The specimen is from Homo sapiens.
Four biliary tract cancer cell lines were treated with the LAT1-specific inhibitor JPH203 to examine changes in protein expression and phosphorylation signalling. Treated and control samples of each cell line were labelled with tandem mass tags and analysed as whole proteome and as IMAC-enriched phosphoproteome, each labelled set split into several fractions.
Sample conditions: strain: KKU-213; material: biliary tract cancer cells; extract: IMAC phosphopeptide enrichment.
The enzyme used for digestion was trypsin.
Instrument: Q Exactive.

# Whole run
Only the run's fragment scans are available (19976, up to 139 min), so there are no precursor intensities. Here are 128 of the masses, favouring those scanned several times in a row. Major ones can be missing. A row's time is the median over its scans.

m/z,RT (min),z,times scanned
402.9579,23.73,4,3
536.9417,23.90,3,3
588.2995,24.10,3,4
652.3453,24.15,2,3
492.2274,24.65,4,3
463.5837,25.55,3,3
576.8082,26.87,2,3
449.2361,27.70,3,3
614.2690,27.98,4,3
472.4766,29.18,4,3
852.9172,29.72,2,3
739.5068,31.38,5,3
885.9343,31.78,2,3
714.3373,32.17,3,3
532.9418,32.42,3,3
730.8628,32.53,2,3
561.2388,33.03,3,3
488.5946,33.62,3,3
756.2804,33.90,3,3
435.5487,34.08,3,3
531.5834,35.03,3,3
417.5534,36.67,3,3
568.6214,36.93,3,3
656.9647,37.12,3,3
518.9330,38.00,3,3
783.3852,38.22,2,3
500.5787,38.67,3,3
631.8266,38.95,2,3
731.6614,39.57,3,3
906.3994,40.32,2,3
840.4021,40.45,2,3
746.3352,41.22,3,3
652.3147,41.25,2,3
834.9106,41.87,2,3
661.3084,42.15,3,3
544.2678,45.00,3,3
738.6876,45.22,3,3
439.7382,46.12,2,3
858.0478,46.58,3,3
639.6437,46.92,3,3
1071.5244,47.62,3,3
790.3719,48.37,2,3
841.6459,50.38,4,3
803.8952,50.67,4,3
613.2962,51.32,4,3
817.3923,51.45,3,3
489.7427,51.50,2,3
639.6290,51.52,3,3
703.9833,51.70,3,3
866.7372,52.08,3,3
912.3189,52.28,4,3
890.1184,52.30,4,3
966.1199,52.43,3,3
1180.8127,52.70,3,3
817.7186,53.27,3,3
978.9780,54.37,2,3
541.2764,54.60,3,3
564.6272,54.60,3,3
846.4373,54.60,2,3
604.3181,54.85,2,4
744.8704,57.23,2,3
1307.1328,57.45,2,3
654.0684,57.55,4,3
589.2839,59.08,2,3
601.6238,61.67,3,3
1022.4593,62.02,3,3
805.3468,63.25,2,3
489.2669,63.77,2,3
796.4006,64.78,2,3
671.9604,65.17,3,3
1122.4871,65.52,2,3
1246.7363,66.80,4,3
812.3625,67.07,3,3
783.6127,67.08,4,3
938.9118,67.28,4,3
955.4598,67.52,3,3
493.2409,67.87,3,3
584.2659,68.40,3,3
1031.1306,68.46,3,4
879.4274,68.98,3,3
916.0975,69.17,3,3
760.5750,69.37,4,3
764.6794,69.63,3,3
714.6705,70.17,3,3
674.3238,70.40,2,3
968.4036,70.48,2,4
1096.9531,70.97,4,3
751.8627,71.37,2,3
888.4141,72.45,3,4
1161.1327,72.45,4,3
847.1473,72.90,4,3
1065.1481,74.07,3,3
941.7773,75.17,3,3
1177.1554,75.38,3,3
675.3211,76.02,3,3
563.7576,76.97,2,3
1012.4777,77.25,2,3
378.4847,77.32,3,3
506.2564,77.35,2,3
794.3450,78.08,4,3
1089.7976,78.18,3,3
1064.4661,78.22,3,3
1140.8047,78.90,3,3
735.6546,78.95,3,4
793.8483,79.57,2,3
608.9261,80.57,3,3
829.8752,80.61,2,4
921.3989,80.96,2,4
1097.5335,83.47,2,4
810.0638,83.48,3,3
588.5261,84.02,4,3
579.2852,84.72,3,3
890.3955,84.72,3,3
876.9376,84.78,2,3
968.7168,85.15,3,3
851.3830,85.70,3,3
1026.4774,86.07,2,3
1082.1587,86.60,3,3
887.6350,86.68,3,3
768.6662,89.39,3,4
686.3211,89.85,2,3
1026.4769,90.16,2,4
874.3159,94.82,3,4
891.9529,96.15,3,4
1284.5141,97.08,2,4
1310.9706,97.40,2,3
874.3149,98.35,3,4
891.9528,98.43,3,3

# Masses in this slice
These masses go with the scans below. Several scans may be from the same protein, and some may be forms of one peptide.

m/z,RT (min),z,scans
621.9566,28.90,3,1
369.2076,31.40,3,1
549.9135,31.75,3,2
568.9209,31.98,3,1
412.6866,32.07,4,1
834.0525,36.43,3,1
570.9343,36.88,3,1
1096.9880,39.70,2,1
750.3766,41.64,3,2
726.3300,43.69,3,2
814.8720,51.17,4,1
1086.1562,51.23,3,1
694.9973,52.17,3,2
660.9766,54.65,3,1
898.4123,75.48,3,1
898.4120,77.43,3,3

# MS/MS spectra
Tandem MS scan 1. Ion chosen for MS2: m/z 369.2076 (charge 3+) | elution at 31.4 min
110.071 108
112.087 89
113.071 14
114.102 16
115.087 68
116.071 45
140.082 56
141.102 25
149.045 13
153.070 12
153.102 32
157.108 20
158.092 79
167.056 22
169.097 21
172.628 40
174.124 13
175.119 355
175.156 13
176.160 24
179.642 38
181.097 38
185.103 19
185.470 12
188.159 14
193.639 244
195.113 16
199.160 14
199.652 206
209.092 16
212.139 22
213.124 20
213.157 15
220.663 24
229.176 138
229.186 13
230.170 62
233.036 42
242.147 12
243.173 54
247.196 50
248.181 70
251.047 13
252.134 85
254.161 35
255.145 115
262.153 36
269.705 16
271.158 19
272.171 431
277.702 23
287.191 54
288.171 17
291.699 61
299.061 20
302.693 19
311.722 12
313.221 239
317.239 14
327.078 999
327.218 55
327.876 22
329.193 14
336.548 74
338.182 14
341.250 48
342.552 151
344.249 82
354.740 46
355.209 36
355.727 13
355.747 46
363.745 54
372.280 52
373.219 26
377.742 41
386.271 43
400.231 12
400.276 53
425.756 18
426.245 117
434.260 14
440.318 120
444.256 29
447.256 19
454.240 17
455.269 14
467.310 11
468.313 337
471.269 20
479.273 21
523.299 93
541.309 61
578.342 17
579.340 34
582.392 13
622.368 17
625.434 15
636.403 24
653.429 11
Interpreted peaks:
175.119,y1 +R
272.171,y2 +P
386.271,b1 +(tmt)-R
193.639,b1²⁺
243.173,b2²⁺ +V
582.392,b3 +P
291.699,b3²⁺
653.429,b4 +A
327.218,b4²⁺
157.108,y1-H2O
158.092,y1-NH3
254.161,y2-H2O
255.145,y2-NH3
355.209,y3-H3PO4
426.245,y4-H3PO4
523.299,y5-H3PO4
262.153,y5-H3PO4²⁺
622.368,y6-H3PO4
468.313,b2-NH3
636.403,b4-NH3
625.434,a4
336.548,p-H3PO4³⁺
112.087,Imm-R-NH3
230.170,whole tag
Top hit: (tmt)-RVPAT(ph)PR [99%]

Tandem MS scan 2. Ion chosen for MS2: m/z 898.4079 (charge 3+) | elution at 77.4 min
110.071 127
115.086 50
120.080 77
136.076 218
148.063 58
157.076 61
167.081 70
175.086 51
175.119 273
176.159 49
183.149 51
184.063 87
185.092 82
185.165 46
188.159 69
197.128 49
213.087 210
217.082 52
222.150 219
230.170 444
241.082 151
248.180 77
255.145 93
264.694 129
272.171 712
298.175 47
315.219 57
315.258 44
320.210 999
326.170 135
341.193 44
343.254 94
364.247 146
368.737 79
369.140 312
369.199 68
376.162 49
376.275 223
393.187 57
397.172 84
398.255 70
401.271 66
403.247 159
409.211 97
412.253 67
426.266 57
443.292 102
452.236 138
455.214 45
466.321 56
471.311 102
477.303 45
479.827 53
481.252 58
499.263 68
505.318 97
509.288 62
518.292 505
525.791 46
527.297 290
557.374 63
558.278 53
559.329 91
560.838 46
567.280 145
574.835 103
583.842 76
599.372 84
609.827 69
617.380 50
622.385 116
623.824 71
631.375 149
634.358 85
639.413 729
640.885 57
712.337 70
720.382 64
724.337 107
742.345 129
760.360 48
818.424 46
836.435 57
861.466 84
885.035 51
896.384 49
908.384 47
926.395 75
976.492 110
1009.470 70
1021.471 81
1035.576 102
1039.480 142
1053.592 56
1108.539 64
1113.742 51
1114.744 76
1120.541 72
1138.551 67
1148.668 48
Interpreted peaks:
175.119,y1 +R
272.171,y2 +P
443.292,b2 +(tmt)-GR
222.150,b2²⁺
369.199,b4²⁺ +LT(ph)
567.280,b8²⁺
623.824,b9²⁺ +I
255.145,y2-NH3
341.193,y3-H3PO4
499.263,y5-H3PO4
742.345,y7-H3PO4
426.266,b2-NH3
639.413,b4-H3PO4
320.210,b4-H3PO4²⁺
368.737,b5-H3PO4²⁺
409.211,b5-NH3²⁺
412.253,b6-H3PO4²⁺
452.236,b6-H2O²⁺
1035.576,b8-H3PO4
518.292,b8-H3PO4²⁺
558.278,b8-H2O²⁺
1148.668,b9-H3PO4
574.835,b9-H3PO4²⁺
631.375,b10-H3PO4²⁺
167.081,int PS-H2O
185.092,int PS
213.087,int PD
326.170,int PDI
397.172,int PSPD
230.170,whole tag
Top hit: (tmt)-GRLT(ph)PSPDIIVLS(ph)DNEASS(ph)PR [65%]

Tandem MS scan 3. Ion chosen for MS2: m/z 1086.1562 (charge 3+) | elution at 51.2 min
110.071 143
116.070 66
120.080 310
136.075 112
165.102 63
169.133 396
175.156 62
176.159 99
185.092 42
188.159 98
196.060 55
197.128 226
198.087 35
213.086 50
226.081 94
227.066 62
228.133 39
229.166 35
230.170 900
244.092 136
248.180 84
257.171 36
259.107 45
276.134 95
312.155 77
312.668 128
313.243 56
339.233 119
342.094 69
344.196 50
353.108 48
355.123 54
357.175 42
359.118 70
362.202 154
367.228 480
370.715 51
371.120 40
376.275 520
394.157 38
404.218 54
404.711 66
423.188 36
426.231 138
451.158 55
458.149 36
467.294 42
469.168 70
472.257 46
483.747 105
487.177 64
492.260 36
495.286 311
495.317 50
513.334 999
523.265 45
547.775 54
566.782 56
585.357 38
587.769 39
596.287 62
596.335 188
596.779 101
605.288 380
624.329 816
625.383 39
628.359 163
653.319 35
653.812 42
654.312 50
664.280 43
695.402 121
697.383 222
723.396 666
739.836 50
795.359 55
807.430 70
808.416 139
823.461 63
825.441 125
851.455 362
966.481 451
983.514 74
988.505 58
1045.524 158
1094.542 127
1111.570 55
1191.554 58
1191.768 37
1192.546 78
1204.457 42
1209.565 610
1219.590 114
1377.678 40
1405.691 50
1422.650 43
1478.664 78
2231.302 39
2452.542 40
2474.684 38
Interpreted peaks:
376.275,y1 +K(tmt)
513.334,y2 +H
257.171,y2²⁺
628.359,y3 +D
795.359,y4 +S(ph)
367.228,b1 +(tmt)-H
495.286,b2 +Q
624.329,b3 +E
312.668,b3²⁺
723.396,b4 +V
362.202,b4²⁺
851.455,b5 +Q
426.231,b5²⁺
966.481,b6 +D
483.747,b6²⁺
1094.542,b7 +Q
547.775,b7²⁺
1209.565,b8 +D
605.288,b8²⁺
653.812,b9²⁺ +P
1405.691,b10 +V
697.383,y4-H3PO4
825.441,y5-H3PO4
988.505,y6-H3PO4
1045.524,y7-H3PO4
523.265,y7-H3PO4²⁺
566.782,y8-H3PO4²⁺
1219.590,y9-H3PO4
1478.664,y12-H3PO4
739.836,y12-H3PO4²⁺
1191.554,b8-H2O
1192.546,b8-NH3
596.287,b8-H2O²⁺
596.779,b8-NH3²⁺
339.233,a1
467.294,a2
596.335,a3
695.402,a4
823.461,a5
169.133,int PV-CO
185.092,int DP-CO
197.128,int PV
213.086,int DP
228.133,int VQ
244.092,int QD
276.134,int FQ
312.155,int DPV
344.196,int PVF
357.175,int QEV
359.118,int DQD
472.257,int PVFQ
487.177,int QDQD
110.071,Imm-H
120.080,Imm-F
136.075,Imm-Y
230.170,whole tag
654.312,b9²⁺ iso1
Top hit: (tmt)-HQEVQDQDPVFQGSDSSGYQS(ph)DHK(tmt) [99%]

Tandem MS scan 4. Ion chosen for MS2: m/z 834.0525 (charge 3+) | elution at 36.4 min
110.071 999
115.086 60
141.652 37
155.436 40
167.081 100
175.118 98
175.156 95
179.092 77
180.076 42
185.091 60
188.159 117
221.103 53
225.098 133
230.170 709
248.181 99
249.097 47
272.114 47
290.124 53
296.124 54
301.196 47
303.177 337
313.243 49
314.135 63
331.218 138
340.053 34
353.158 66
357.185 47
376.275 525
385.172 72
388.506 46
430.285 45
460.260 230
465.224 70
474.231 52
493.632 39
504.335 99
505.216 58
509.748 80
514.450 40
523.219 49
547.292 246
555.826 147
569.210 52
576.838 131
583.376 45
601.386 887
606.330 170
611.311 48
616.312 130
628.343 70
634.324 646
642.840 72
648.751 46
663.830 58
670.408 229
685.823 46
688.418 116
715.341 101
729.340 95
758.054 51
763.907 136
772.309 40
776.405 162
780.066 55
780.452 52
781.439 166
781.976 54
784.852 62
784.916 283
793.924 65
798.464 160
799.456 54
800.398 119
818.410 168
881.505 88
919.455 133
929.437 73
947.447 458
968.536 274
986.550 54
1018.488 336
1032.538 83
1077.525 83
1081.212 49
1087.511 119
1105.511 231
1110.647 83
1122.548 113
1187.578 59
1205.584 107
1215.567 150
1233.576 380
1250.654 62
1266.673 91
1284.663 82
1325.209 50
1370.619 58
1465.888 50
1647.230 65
Interpreted peaks:
376.275,y1 +K(tmt)
504.335,y2 +Q
601.386,y3 +P
301.196,y3²⁺
331.218,b1 +(tmt)-T
460.260,b2 +E
547.292,b3 +S
634.324,b4 +S
818.410,b6 +PS
947.447,b7 +E
1018.488,b8 +A
1105.511,b9 +S
1233.576,b10 +Q
685.823,b11²⁺ +H
729.340,b12²⁺ +S
583.376,y3-H2O
670.408,y4-H3PO4
798.464,y5-H3PO4
1032.538,y7-H3PO4
616.312,b4-H2O
800.398,b6-H2O
929.437,b7-H2O
1087.511,b9-H2O
1215.567,b10-H2O
606.330,a4
919.455,a7
1077.525,a9
1205.584,a10
167.081,int SP-H2O
185.091,int SP
225.098,int HS
296.124,int PSE-H2O
314.135,int PSE
353.158,int SQH
385.172,int PSEA
110.071,Imm-H
230.170,whole tag
Top hit: (tmt)-TESSPSEASQHSM(ox)QS(ph)PQK(tmt) [85%]; (tmt)-TESSPSEASQHS(ph)M(ox)QSPQK(tmt) [10%]
The site of the modification is ambiguous.

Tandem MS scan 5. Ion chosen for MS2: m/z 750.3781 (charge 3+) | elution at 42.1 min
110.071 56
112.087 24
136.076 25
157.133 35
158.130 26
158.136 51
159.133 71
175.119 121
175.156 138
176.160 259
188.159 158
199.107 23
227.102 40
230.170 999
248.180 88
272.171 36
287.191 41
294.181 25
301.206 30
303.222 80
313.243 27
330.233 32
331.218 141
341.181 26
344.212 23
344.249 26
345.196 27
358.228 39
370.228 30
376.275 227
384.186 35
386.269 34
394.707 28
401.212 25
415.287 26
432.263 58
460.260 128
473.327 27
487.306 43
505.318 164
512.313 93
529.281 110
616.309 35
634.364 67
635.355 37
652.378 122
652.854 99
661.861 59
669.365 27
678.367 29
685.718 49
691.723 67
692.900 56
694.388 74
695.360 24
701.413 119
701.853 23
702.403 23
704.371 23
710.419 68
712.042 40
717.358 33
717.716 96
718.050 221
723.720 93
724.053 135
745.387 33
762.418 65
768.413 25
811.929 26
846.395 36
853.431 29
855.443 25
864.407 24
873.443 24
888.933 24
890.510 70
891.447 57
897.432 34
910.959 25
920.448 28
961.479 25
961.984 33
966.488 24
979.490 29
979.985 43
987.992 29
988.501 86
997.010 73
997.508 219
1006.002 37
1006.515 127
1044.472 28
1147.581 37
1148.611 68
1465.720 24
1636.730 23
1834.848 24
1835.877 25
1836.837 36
Interpreted peaks:
376.275,y1 +K(tmt)
505.318,y2 +E
634.364,y3 +E
762.418,y4 +Q
768.413,y9²⁺
811.929,y10²⁺ +S
331.218,b1 +(tmt)-T
460.260,b2 +E
487.306,y2-H2O
745.387,y4-NH3
873.443,y5-H2O
910.959,y12-H3PO4²⁺
529.281,b3-H3PO4
616.309,b4-H3PO4
717.358,b5-H3PO4
846.395,b6-H3PO4
695.360,b9-H3PO4²⁺
303.222,a1
432.263,a2
717.716,p-H3PO4³⁺
230.170,whole tag
718.050,p-H3PO4³⁺ iso1
Top hit: (tmt)-TES(ph)STEGK(tmt)EQEEK(tmt) [85%]; (tmt)-TESS(ph)TEGK(tmt)EQEEK(tmt) [10%]
The site of the modification is ambiguous.

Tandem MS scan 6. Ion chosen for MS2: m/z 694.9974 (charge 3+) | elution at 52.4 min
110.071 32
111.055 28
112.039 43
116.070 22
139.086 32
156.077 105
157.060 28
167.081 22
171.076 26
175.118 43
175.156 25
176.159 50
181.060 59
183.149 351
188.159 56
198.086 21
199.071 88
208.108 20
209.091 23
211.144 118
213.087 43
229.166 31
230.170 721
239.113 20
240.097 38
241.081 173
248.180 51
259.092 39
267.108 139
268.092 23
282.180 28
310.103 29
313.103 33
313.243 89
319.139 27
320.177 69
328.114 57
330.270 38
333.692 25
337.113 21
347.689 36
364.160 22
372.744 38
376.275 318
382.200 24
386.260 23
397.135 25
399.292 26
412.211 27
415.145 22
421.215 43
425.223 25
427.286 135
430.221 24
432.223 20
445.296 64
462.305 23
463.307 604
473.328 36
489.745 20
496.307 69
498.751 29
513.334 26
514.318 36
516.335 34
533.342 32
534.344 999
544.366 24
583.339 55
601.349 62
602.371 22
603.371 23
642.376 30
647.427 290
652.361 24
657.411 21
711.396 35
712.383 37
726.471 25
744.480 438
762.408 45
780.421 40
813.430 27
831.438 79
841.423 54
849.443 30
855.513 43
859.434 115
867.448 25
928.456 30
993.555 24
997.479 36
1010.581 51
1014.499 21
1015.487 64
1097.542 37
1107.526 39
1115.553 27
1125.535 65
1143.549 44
Interpreted peaks:
376.275,y1 +K(tmt)
463.307,y2 +S
534.344,y3 +A
647.427,y4 +L
744.480,y5 +P
372.744,y5²⁺
259.092,b2 +(ac)-SE
445.296,y2-H2O
516.335,y3-H2O
726.471,y5-H2O
855.513,y6-NH3
241.081,b2-H2O
328.114,b3-H3PO4
415.145,b4-H3PO4
859.434,b6-H3PO4
430.221,b6-H3PO4²⁺
183.149,int PL-CO
211.144,int PL
282.180,int PLA
230.170,whole tag
Top hit: (ac)-SES(ph)SSK(tmt)SS(ph)QPLASK(tmt) [30%]; (ac)-SES(ph)SSK(tmt)S(ph)SQPLASK(tmt) [20%]; (ac)-S(ph)ESSSK(tmt)SS(ph)QPLASK(tmt) [10%]; (ac)-SESS(ph)SK(tmt)SS(ph)QPLASK(tmt) [10%]
The site of the modification is ambiguous.

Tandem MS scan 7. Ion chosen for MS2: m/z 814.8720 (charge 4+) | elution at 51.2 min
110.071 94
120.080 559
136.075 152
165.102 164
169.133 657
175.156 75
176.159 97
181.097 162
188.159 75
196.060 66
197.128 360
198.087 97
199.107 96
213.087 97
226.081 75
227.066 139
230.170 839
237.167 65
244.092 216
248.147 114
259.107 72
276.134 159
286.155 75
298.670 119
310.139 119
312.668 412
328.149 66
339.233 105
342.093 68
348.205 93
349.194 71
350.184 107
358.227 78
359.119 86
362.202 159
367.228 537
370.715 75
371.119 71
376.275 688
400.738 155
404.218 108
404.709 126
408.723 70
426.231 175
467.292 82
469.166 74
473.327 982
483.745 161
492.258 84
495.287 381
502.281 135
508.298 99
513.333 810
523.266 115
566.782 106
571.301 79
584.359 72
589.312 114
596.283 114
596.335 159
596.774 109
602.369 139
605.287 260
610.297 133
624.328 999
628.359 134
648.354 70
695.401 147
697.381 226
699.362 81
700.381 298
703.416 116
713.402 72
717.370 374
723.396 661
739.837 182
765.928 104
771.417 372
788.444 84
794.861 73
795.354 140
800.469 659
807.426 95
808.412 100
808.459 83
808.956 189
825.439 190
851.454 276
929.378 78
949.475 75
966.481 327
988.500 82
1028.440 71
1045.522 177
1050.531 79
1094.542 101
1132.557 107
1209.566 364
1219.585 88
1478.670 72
Same neutral mass as scan 3, at another charge and at about the same time. Shared peaks include that scan's b6²⁺, b7, b8, b8²⁺, y1, y2, y3 and y4.
Interpreted peaks:
376.275,y1 +K(tmt)
513.333,y2 +H
628.359,y3 +D
795.354,y4 +S(ph)
367.228,b1 +(tmt)-H
495.287,b2 +Q
248.147,b2²⁺
624.328,b3 +E
312.668,b3²⁺
723.396,b4 +V
362.202,b4²⁺
851.454,b5 +Q
426.231,b5²⁺
966.481,b6 +D
483.745,b6²⁺
1094.542,b7 +Q
1209.566,b8 +D
605.287,b8²⁺
697.381,y4-H3PO4
349.194,y4-H3PO4²⁺
825.439,y5-H3PO4
988.500,y6-H3PO4
1045.522,y7-H3PO4
523.266,y7-H3PO4²⁺
1132.557,y8-H3PO4
566.782,y8-H3PO4²⁺
1219.585,y9-H3PO4
610.297,y9-H3PO4²⁺
1478.670,y12-H3PO4
739.837,y12-H3PO4²⁺
596.283,b8-H2O²⁺
596.774,b8-NH3²⁺
339.233,a1
467.292,a2
596.335,a3
695.401,a4
169.133,int PV-CO
197.128,int PV
213.087,int DP
244.092,int QD
276.134,int FQ
359.119,int DQD
110.071,Imm-H
120.080,Imm-F
136.075,Imm-Y
230.170,whole tag
Top hit: (tmt)-HQEVQDQDPVFQGSDSSGYQS(ph)DHK(tmt) [99%]

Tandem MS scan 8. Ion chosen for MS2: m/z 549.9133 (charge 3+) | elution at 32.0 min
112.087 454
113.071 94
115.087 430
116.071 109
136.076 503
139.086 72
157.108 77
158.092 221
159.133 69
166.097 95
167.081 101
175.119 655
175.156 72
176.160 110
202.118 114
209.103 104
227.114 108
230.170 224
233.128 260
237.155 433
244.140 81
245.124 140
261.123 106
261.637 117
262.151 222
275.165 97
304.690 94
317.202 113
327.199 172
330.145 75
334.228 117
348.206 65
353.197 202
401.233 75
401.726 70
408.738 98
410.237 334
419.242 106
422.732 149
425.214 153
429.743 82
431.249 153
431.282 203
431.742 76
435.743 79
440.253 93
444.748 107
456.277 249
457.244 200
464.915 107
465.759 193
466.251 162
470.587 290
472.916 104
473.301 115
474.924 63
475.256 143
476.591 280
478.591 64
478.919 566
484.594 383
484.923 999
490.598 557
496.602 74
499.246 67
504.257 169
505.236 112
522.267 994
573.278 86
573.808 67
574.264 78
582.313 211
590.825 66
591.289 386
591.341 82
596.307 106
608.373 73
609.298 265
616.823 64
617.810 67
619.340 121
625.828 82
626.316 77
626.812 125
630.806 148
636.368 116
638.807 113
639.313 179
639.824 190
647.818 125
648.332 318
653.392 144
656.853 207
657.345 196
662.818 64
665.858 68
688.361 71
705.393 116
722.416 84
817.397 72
Interpreted peaks:
175.119,y1 +R
262.151,y2 +S
425.214,y3 +Y
522.267,y4 +P
261.637,y4²⁺
317.202,b1 +(tmt)-S
473.301,b2 +R
237.155,b2²⁺
636.368,b3 +Y
157.108,y1-H2O
158.092,y1-NH3
244.140,y2-H2O
245.124,y2-NH3
504.257,y4-H2O
505.236,y4-NH3
591.289,y5-H3PO4
456.277,b2-NH3
619.340,b3-NH3
705.393,b4-H3PO4
353.197,b4-H3PO4²⁺
431.249,b5-H3PO4²⁺
608.373,a3
112.087,Imm-R-NH3
136.076,Imm-Y
230.170,whole tag
Top hit: (tmt)-SRYS(ph)RS(ph)PYSR [99%]

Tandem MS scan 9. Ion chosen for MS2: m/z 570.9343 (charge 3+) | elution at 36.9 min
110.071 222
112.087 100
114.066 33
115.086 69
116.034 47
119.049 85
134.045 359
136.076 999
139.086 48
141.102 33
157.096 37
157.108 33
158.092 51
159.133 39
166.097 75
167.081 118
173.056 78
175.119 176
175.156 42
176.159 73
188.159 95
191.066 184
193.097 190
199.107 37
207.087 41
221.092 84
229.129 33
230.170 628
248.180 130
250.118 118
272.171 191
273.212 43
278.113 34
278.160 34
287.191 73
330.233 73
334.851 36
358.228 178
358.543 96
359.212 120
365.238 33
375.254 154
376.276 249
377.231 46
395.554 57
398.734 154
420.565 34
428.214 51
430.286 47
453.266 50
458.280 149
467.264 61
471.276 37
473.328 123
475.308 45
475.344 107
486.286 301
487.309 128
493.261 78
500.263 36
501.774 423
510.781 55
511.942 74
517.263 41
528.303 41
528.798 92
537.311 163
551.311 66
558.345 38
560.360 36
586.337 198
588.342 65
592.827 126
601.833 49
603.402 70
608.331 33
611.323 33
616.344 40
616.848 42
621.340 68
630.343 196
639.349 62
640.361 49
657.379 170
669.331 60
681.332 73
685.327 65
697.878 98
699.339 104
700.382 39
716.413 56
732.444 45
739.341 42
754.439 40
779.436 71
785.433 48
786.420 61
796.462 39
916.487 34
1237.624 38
Interpreted peaks:
175.119,y1 +R
272.171,y2 +P
359.212,b1 +(tmt)-E
458.280,b2 +V
586.337,b3 +Q
657.379,b4 +A
786.420,b5 +E
157.108,y1-H2O
158.092,y1-NH3
699.339,y7-H3PO4
430.286,a2
558.345,a3
112.087,Imm-R-NH3
230.170,whole tag
Top hit: (tmt)-EVQAEQPSSSS(ph)PR [35%]; (tmt)-EVQAEQPSS(ph)SSPR [20%]; (tmt)-EVQAEQPS(ph)SSSPR [20%]; (tmt)-EVQAEQPSSS(ph)SPR [15%]
The site of the modification is ambiguous.

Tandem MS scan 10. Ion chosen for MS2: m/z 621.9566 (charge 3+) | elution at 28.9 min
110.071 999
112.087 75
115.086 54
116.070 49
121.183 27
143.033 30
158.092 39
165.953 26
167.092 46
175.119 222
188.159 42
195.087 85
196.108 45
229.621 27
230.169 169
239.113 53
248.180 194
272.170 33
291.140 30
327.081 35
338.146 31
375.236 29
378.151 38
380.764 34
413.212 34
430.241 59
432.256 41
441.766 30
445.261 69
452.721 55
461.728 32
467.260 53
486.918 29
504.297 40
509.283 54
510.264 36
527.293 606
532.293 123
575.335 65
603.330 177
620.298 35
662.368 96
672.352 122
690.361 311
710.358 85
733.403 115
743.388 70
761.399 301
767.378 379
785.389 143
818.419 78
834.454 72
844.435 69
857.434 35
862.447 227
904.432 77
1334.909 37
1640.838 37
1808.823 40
Interpreted peaks:
175.119,y1 +R
430.241,y4 +PGT
527.293,y5 +P
445.261,b3 +(tmt)-GTG
532.293,b4 +S
603.330,b5 +A
690.361,b6 +S
761.399,b7 +A
862.447,b8 +T
158.092,y1-NH3
413.212,y4-NH3
509.283,y5-H2O
510.264,y5-NH3
710.358,y8-H3PO4
767.378,y9-H3PO4
904.432,y10-H3PO4
452.721,y10-H3PO4²⁺
672.352,b6-H2O
743.388,b7-H2O
844.435,b8-H2O
620.298,b13-H3PO4²⁺
504.297,a4
575.335,a5
662.368,a6
733.403,a7
834.454,a8
167.092,int HG-CO
195.087,int HG
239.113,int TH
110.071,Imm-H
112.087,Imm-R-NH3
230.169,whole tag
Top hit: (tmt)-GTGSASATHGGGS(ph)PPGTR [99%]

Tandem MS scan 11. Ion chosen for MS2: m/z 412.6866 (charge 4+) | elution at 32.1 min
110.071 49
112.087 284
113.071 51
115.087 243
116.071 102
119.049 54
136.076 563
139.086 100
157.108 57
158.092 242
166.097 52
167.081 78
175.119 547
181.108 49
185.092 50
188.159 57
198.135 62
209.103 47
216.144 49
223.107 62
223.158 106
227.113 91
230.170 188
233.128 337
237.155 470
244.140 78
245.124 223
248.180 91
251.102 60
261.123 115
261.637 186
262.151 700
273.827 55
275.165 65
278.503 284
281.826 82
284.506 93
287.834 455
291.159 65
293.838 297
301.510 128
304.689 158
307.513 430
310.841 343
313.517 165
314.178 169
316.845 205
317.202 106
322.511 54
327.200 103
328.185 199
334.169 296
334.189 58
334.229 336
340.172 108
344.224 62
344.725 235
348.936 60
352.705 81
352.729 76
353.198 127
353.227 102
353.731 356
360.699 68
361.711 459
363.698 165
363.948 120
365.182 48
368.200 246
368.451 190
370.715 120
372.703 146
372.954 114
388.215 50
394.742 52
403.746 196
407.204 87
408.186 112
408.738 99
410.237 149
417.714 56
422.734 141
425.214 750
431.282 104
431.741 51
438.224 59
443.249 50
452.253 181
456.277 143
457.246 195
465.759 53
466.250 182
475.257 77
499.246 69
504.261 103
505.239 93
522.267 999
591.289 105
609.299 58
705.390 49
The same neutral mass as scan 8, at another charge and at about the same time. Recurring here: that scan's b1, b2²⁺, y1, y2, y3, y4 and y4²⁺.
Interpreted peaks:
175.119,y1 +R
262.151,y2 +S
425.214,y3 +Y
522.267,y4 +P
261.637,y4²⁺
317.202,b1 +(tmt)-S
237.155,b2²⁺ +R
157.108,y1-H2O
158.092,y1-NH3
244.140,y2-H2O
245.124,y2-NH3
407.204,y3-H2O
504.261,y4-H2O
505.239,y4-NH3
591.289,y5-H3PO4
456.277,b2-NH3
705.390,b4-H3PO4
353.198,b4-H3PO4²⁺
408.186,p-H2O⁴⁺
112.087,Imm-R-NH3
136.076,Imm-Y
230.170,whole tag
Top hit: (tmt)-SRYS(ph)RS(ph)PYSR [90%]; (tmt)-SRY(ph)SRS(ph)PYSR [5%]
The site of the modification is ambiguous.

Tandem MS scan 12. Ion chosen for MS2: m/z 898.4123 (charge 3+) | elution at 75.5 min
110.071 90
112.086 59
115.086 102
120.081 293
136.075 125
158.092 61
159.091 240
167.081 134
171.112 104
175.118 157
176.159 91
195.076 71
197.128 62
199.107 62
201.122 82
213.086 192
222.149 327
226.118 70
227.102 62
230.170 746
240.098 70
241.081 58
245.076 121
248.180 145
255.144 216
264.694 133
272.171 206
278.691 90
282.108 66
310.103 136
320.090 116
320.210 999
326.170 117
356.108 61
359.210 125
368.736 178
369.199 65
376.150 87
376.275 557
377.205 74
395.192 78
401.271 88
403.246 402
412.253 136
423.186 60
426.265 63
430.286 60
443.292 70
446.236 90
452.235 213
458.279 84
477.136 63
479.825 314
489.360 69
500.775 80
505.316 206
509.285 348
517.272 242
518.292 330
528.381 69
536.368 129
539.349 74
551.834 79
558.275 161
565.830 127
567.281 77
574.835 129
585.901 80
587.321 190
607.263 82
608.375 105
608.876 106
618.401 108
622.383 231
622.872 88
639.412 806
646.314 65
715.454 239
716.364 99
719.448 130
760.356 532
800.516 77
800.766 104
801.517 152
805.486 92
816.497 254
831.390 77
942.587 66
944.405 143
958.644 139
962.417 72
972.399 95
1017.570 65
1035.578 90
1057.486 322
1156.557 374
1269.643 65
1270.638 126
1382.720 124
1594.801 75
Interpreted peaks:
175.118,y1 +R
272.171,y2 +P
446.236,y4 +SS
517.272,y5 +A
646.314,y6 +E
760.356,y7 +N
443.292,b2 +(tmt)-GR
222.149,b2²⁺
278.691,b3²⁺ +L
369.199,b4²⁺ +T(ph)
607.263,b8²⁺
158.092,y1-NH3
255.144,y2-NH3
944.405,y9-H3PO4
1057.486,y10-H3PO4
1156.557,y11-H3PO4
1269.643,y12-H3PO4
1382.720,y13-H3PO4
1594.801,y15-H3PO4
426.265,b2-NH3
539.349,b3-NH3
639.412,b4-H3PO4
320.210,b4-H3PO4²⁺
368.736,b5-H3PO4²⁺
452.235,b6-H3PO4²⁺
558.275,b8-H3PO4²⁺
528.381,a3
326.170,int PDI
477.136,int PS(ph)PD
112.086,Imm-R-NH3
230.170,whole tag
Top hit: (tmt)-GRLT(ph)PS(ph)PDIIVLS(ph)DNEASSPR [99%]

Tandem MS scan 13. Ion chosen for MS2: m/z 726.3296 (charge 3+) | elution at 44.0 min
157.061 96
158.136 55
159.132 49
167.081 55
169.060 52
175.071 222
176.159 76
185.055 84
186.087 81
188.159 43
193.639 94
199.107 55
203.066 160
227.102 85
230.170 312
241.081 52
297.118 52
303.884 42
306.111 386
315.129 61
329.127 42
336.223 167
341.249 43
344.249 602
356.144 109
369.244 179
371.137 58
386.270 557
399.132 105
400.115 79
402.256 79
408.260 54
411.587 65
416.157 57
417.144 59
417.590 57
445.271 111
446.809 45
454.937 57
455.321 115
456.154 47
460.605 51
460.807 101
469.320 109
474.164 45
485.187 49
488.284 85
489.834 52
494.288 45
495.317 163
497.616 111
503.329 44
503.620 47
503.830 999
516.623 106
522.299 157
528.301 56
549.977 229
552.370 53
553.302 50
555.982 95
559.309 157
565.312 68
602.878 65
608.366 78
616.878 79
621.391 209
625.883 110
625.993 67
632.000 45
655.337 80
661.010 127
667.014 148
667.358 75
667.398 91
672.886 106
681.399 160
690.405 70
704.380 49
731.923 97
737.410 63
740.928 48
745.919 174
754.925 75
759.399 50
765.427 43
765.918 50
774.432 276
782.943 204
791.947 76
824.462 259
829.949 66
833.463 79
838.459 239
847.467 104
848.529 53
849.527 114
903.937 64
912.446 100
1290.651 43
Interpreted peaks:
386.270,b1 +(tmt)-R
193.639,b1²⁺
469.320,b4²⁺ +PPK(tmt)
175.071,y2-H3PO4
306.111,y3-H3PO4
460.807,b4-NH3²⁺
503.830,b5-H3PO4²⁺
616.878,b7-H3PO4²⁺
681.399,b8-H3PO4²⁺
745.919,b9-H3PO4²⁺
774.432,b10-H3PO4²⁺
838.459,b11-H3PO4²⁺
455.321,a2
297.118,int EGQ-H2O
315.129,int EGQ
356.144,int PEE
485.187,int PEEE
552.370,int PPK(tmt)
230.170,whole tag
Top hit: (tmt)-RPPK(tmt)S(ph)PEEEGQMS(ph)S [80%]; (tmt)-RPPK(tmt)S(ph)PEEEGQMSS(ph) [15%]
The site of the modification is ambiguous.

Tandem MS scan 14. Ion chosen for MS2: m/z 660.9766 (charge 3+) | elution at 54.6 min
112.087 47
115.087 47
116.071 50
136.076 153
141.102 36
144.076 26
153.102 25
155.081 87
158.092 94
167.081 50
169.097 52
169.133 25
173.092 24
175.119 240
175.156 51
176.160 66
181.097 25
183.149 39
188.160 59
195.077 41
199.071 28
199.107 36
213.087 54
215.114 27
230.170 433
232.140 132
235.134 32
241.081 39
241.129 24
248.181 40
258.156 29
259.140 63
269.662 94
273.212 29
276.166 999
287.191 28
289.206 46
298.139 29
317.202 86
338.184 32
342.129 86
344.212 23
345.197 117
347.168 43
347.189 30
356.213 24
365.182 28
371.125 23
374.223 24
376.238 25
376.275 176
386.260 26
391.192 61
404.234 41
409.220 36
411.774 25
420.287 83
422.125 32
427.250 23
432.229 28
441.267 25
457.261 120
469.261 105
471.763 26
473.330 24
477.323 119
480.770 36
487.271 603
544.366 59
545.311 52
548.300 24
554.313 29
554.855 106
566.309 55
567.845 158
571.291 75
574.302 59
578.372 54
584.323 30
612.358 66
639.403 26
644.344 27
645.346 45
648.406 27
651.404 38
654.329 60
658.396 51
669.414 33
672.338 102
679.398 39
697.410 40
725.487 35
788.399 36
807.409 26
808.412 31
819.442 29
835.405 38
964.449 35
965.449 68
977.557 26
Interpreted peaks:
376.275,y1 +K(tmt)
477.323,y2 +T
578.372,y3 +T
345.197,b1 +(tmt)-D
571.291,b3 +PE
672.338,b4 +T
835.405,b5 +Y
964.449,b6 +E
819.442,y6-H3PO4
654.329,b4-H2O
317.202,a1
644.344,a4
807.409,a5
136.076,Imm-Y
230.170,whole tag
645.346,a4 iso1
808.412,a5 iso1
965.449,b6 iso1
Top hit: (tmt)-DPETYEVDS(ph)GTTK(tmt) as its M+1 isotope [85%]

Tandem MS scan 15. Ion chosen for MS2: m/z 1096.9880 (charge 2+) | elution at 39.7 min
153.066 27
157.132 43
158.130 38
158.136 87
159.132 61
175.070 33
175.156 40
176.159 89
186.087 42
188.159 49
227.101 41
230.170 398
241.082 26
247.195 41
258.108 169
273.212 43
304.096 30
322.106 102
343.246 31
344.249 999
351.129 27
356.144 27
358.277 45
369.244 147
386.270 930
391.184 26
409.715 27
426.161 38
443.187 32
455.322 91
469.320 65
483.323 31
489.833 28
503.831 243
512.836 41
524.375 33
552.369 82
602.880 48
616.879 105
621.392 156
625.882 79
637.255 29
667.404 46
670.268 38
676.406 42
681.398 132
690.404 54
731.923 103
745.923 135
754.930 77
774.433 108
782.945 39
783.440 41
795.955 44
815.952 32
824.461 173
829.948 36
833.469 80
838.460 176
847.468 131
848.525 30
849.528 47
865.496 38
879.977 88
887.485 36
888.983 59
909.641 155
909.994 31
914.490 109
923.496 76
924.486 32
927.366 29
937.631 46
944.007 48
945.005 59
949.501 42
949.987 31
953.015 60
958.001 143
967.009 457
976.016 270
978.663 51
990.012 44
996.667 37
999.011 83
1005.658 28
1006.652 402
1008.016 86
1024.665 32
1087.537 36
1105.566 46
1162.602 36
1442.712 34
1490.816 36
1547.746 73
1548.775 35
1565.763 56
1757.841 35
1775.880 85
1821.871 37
Interpreted peaks:
386.270,b1 +(tmt)-R
483.323,b2 +P
937.631,b4 +PK(tmt)
175.070,y2-H3PO4
322.106,y3-H3PO4
1006.652,b5-H3PO4
616.879,b7-H3PO4²⁺
681.398,b8-H3PO4²⁺
1490.816,b9-H3PO4
745.923,b9-H3PO4²⁺
774.433,b10-H3PO4²⁺
838.460,b11-H3PO4²⁺
358.277,a1
455.322,a2
909.641,a4
356.144,int PEE
552.369,int PPK(tmt)
670.268,int PEEEGQ
230.170,whole tag
Top hit: (tmt)-RPPK(tmt)S(ph)PEEEGQM(ox)S(ph)S [95%]; (tmt)-RPPK(tmt)S(ph)PEEEGQM(ox)SS(ph) [5%]
The site of the modification is ambiguous.

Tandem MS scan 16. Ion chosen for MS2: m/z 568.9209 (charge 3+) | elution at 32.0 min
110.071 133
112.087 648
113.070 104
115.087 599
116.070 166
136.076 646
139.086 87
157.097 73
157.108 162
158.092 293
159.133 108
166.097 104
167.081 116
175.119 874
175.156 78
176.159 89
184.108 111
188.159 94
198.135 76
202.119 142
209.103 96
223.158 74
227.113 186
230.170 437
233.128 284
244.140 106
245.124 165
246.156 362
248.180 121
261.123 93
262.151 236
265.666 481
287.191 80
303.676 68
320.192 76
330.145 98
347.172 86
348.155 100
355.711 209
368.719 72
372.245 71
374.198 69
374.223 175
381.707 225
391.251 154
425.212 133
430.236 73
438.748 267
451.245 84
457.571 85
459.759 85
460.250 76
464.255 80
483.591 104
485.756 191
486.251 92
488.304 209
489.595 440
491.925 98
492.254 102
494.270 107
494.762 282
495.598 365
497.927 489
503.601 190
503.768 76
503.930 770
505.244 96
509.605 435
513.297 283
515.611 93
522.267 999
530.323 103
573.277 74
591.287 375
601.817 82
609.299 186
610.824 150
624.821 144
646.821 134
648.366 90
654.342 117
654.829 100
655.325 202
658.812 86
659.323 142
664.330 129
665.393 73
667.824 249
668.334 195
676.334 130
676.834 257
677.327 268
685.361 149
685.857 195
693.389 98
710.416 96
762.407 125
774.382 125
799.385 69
Relative to scan 8, this peptide measures about 57.02 Da heavier. The peaks in common include that scan's y1, y2, y3 and y4. Shifted by that mass, divided by the ion's charge: scan 8's b1 to 374.223 (b2 here), b2 to 530.323 (b3 here), b2²⁺ to 265.666 (b3²⁺ here), b3 to 693.389 (b4 here).
Interpreted peaks:
175.119,y1 +R
262.151,y2 +S
425.212,y3 +Y
522.267,y4 +P
287.191,b1 +(tmt)-G
374.223,b2 +S
530.323,b3 +R
265.666,b3²⁺
693.389,b4 +Y
157.108,y1-H2O
158.092,y1-NH3
244.140,y2-H2O
245.124,y2-NH3
505.244,y4-NH3
591.287,y5-H3PO4
374.198,y6-H3PO4²⁺
513.297,b3-NH3
762.407,b5-H3PO4
381.707,b5-H3PO4²⁺
459.759,b6-H3PO4²⁺
665.393,a4
330.145,int PYS-H2O
348.155,int PYS
112.087,Imm-R-NH3
136.076,Imm-Y
230.170,whole tag
Top hit: (tmt)-GSRYS(ph)RS(ph)PYSR [99%]

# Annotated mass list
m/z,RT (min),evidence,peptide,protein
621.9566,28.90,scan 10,(tmt)-GTGSASATHGGGS(ph)PPGTR,BAG6
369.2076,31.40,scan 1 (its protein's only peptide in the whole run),(tmt)-RVPAT(ph)PR,SH3BP2 (or a close relative) (rests on one peptide)
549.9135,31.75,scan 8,(tmt)-SRYS(ph)RS(ph)PYSR,SRSF8
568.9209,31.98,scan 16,(tmt)-GSRYS(ph)RS(ph)PYSR,SRSF8
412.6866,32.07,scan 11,(tmt)-SRYS(ph)RS(ph)PYSR (site uncertain),SRSF8
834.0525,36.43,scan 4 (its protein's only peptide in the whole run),(tmt)-TESSPSEASQHSM(ox)QS(ph)PQK(tmt) (site uncertain),SCML2 (rests on one peptide)
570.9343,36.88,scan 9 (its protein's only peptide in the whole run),(tmt)-EVQAEQPSSSS(ph)PR (site uncertain),RBMX2 (rests on one peptide)
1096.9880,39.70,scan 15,(tmt)-RPPK(tmt)S(ph)PEEEGQM(ox)S(ph)S (site uncertain),SRSF8
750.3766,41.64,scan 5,(tmt)-TES(ph)STEGK(tmt)EQEEK(tmt) (site uncertain),MATR3
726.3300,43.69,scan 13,(tmt)-RPPK(tmt)S(ph)PEEEGQMS(ph)S (site uncertain),SRSF8
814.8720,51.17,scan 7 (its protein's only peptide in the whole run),(tmt)-HQEVQDQDPVFQGSDSSGYQS(ph)DHK(tmt),POLR1F (rests on one peptide)
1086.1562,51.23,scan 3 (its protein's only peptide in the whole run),(tmt)-HQEVQDQDPVFQGSDSSGYQS(ph)DHK(tmt),POLR1F (rests on one peptide)
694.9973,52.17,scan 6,(ac)-SES(ph)SSK(tmt)SS(ph)QPLASK(tmt) (only a guess),"HMGA1, if the peptide is right"
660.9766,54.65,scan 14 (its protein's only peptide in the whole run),(tmt)-DPETYEVDS(ph)GTTK(tmt) as its M+1 isotope,POLR1F (rests on one peptide)
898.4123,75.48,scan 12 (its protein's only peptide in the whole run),(tmt)-GRLT(ph)PS(ph)PDIIVLS(ph)DNEASSPR,GATAD2B (rests on one peptide)
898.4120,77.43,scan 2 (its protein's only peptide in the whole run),(tmt)-GRLT(ph)PSPDIIVLS(ph)DNEASS(ph)PR (uncertain),"GATAD2B, if the peptide is right (rests on one peptide)"

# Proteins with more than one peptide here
- Scans 3, 7 and 14: 2 peptides of DNA-directed RNA polymerase I subunit RPA43 (POLR1F, Q3B726). These scans cover residues 234-246 and 284-307 of its 338 residues.
- Scans 8, 11, 13, 15 and 16: 3 peptides of Serine/arginine-rich splicing factor 8 (SRSF8, Q9BRL6). These scans cover residues 152-162 and 269-282 of its 282 residues.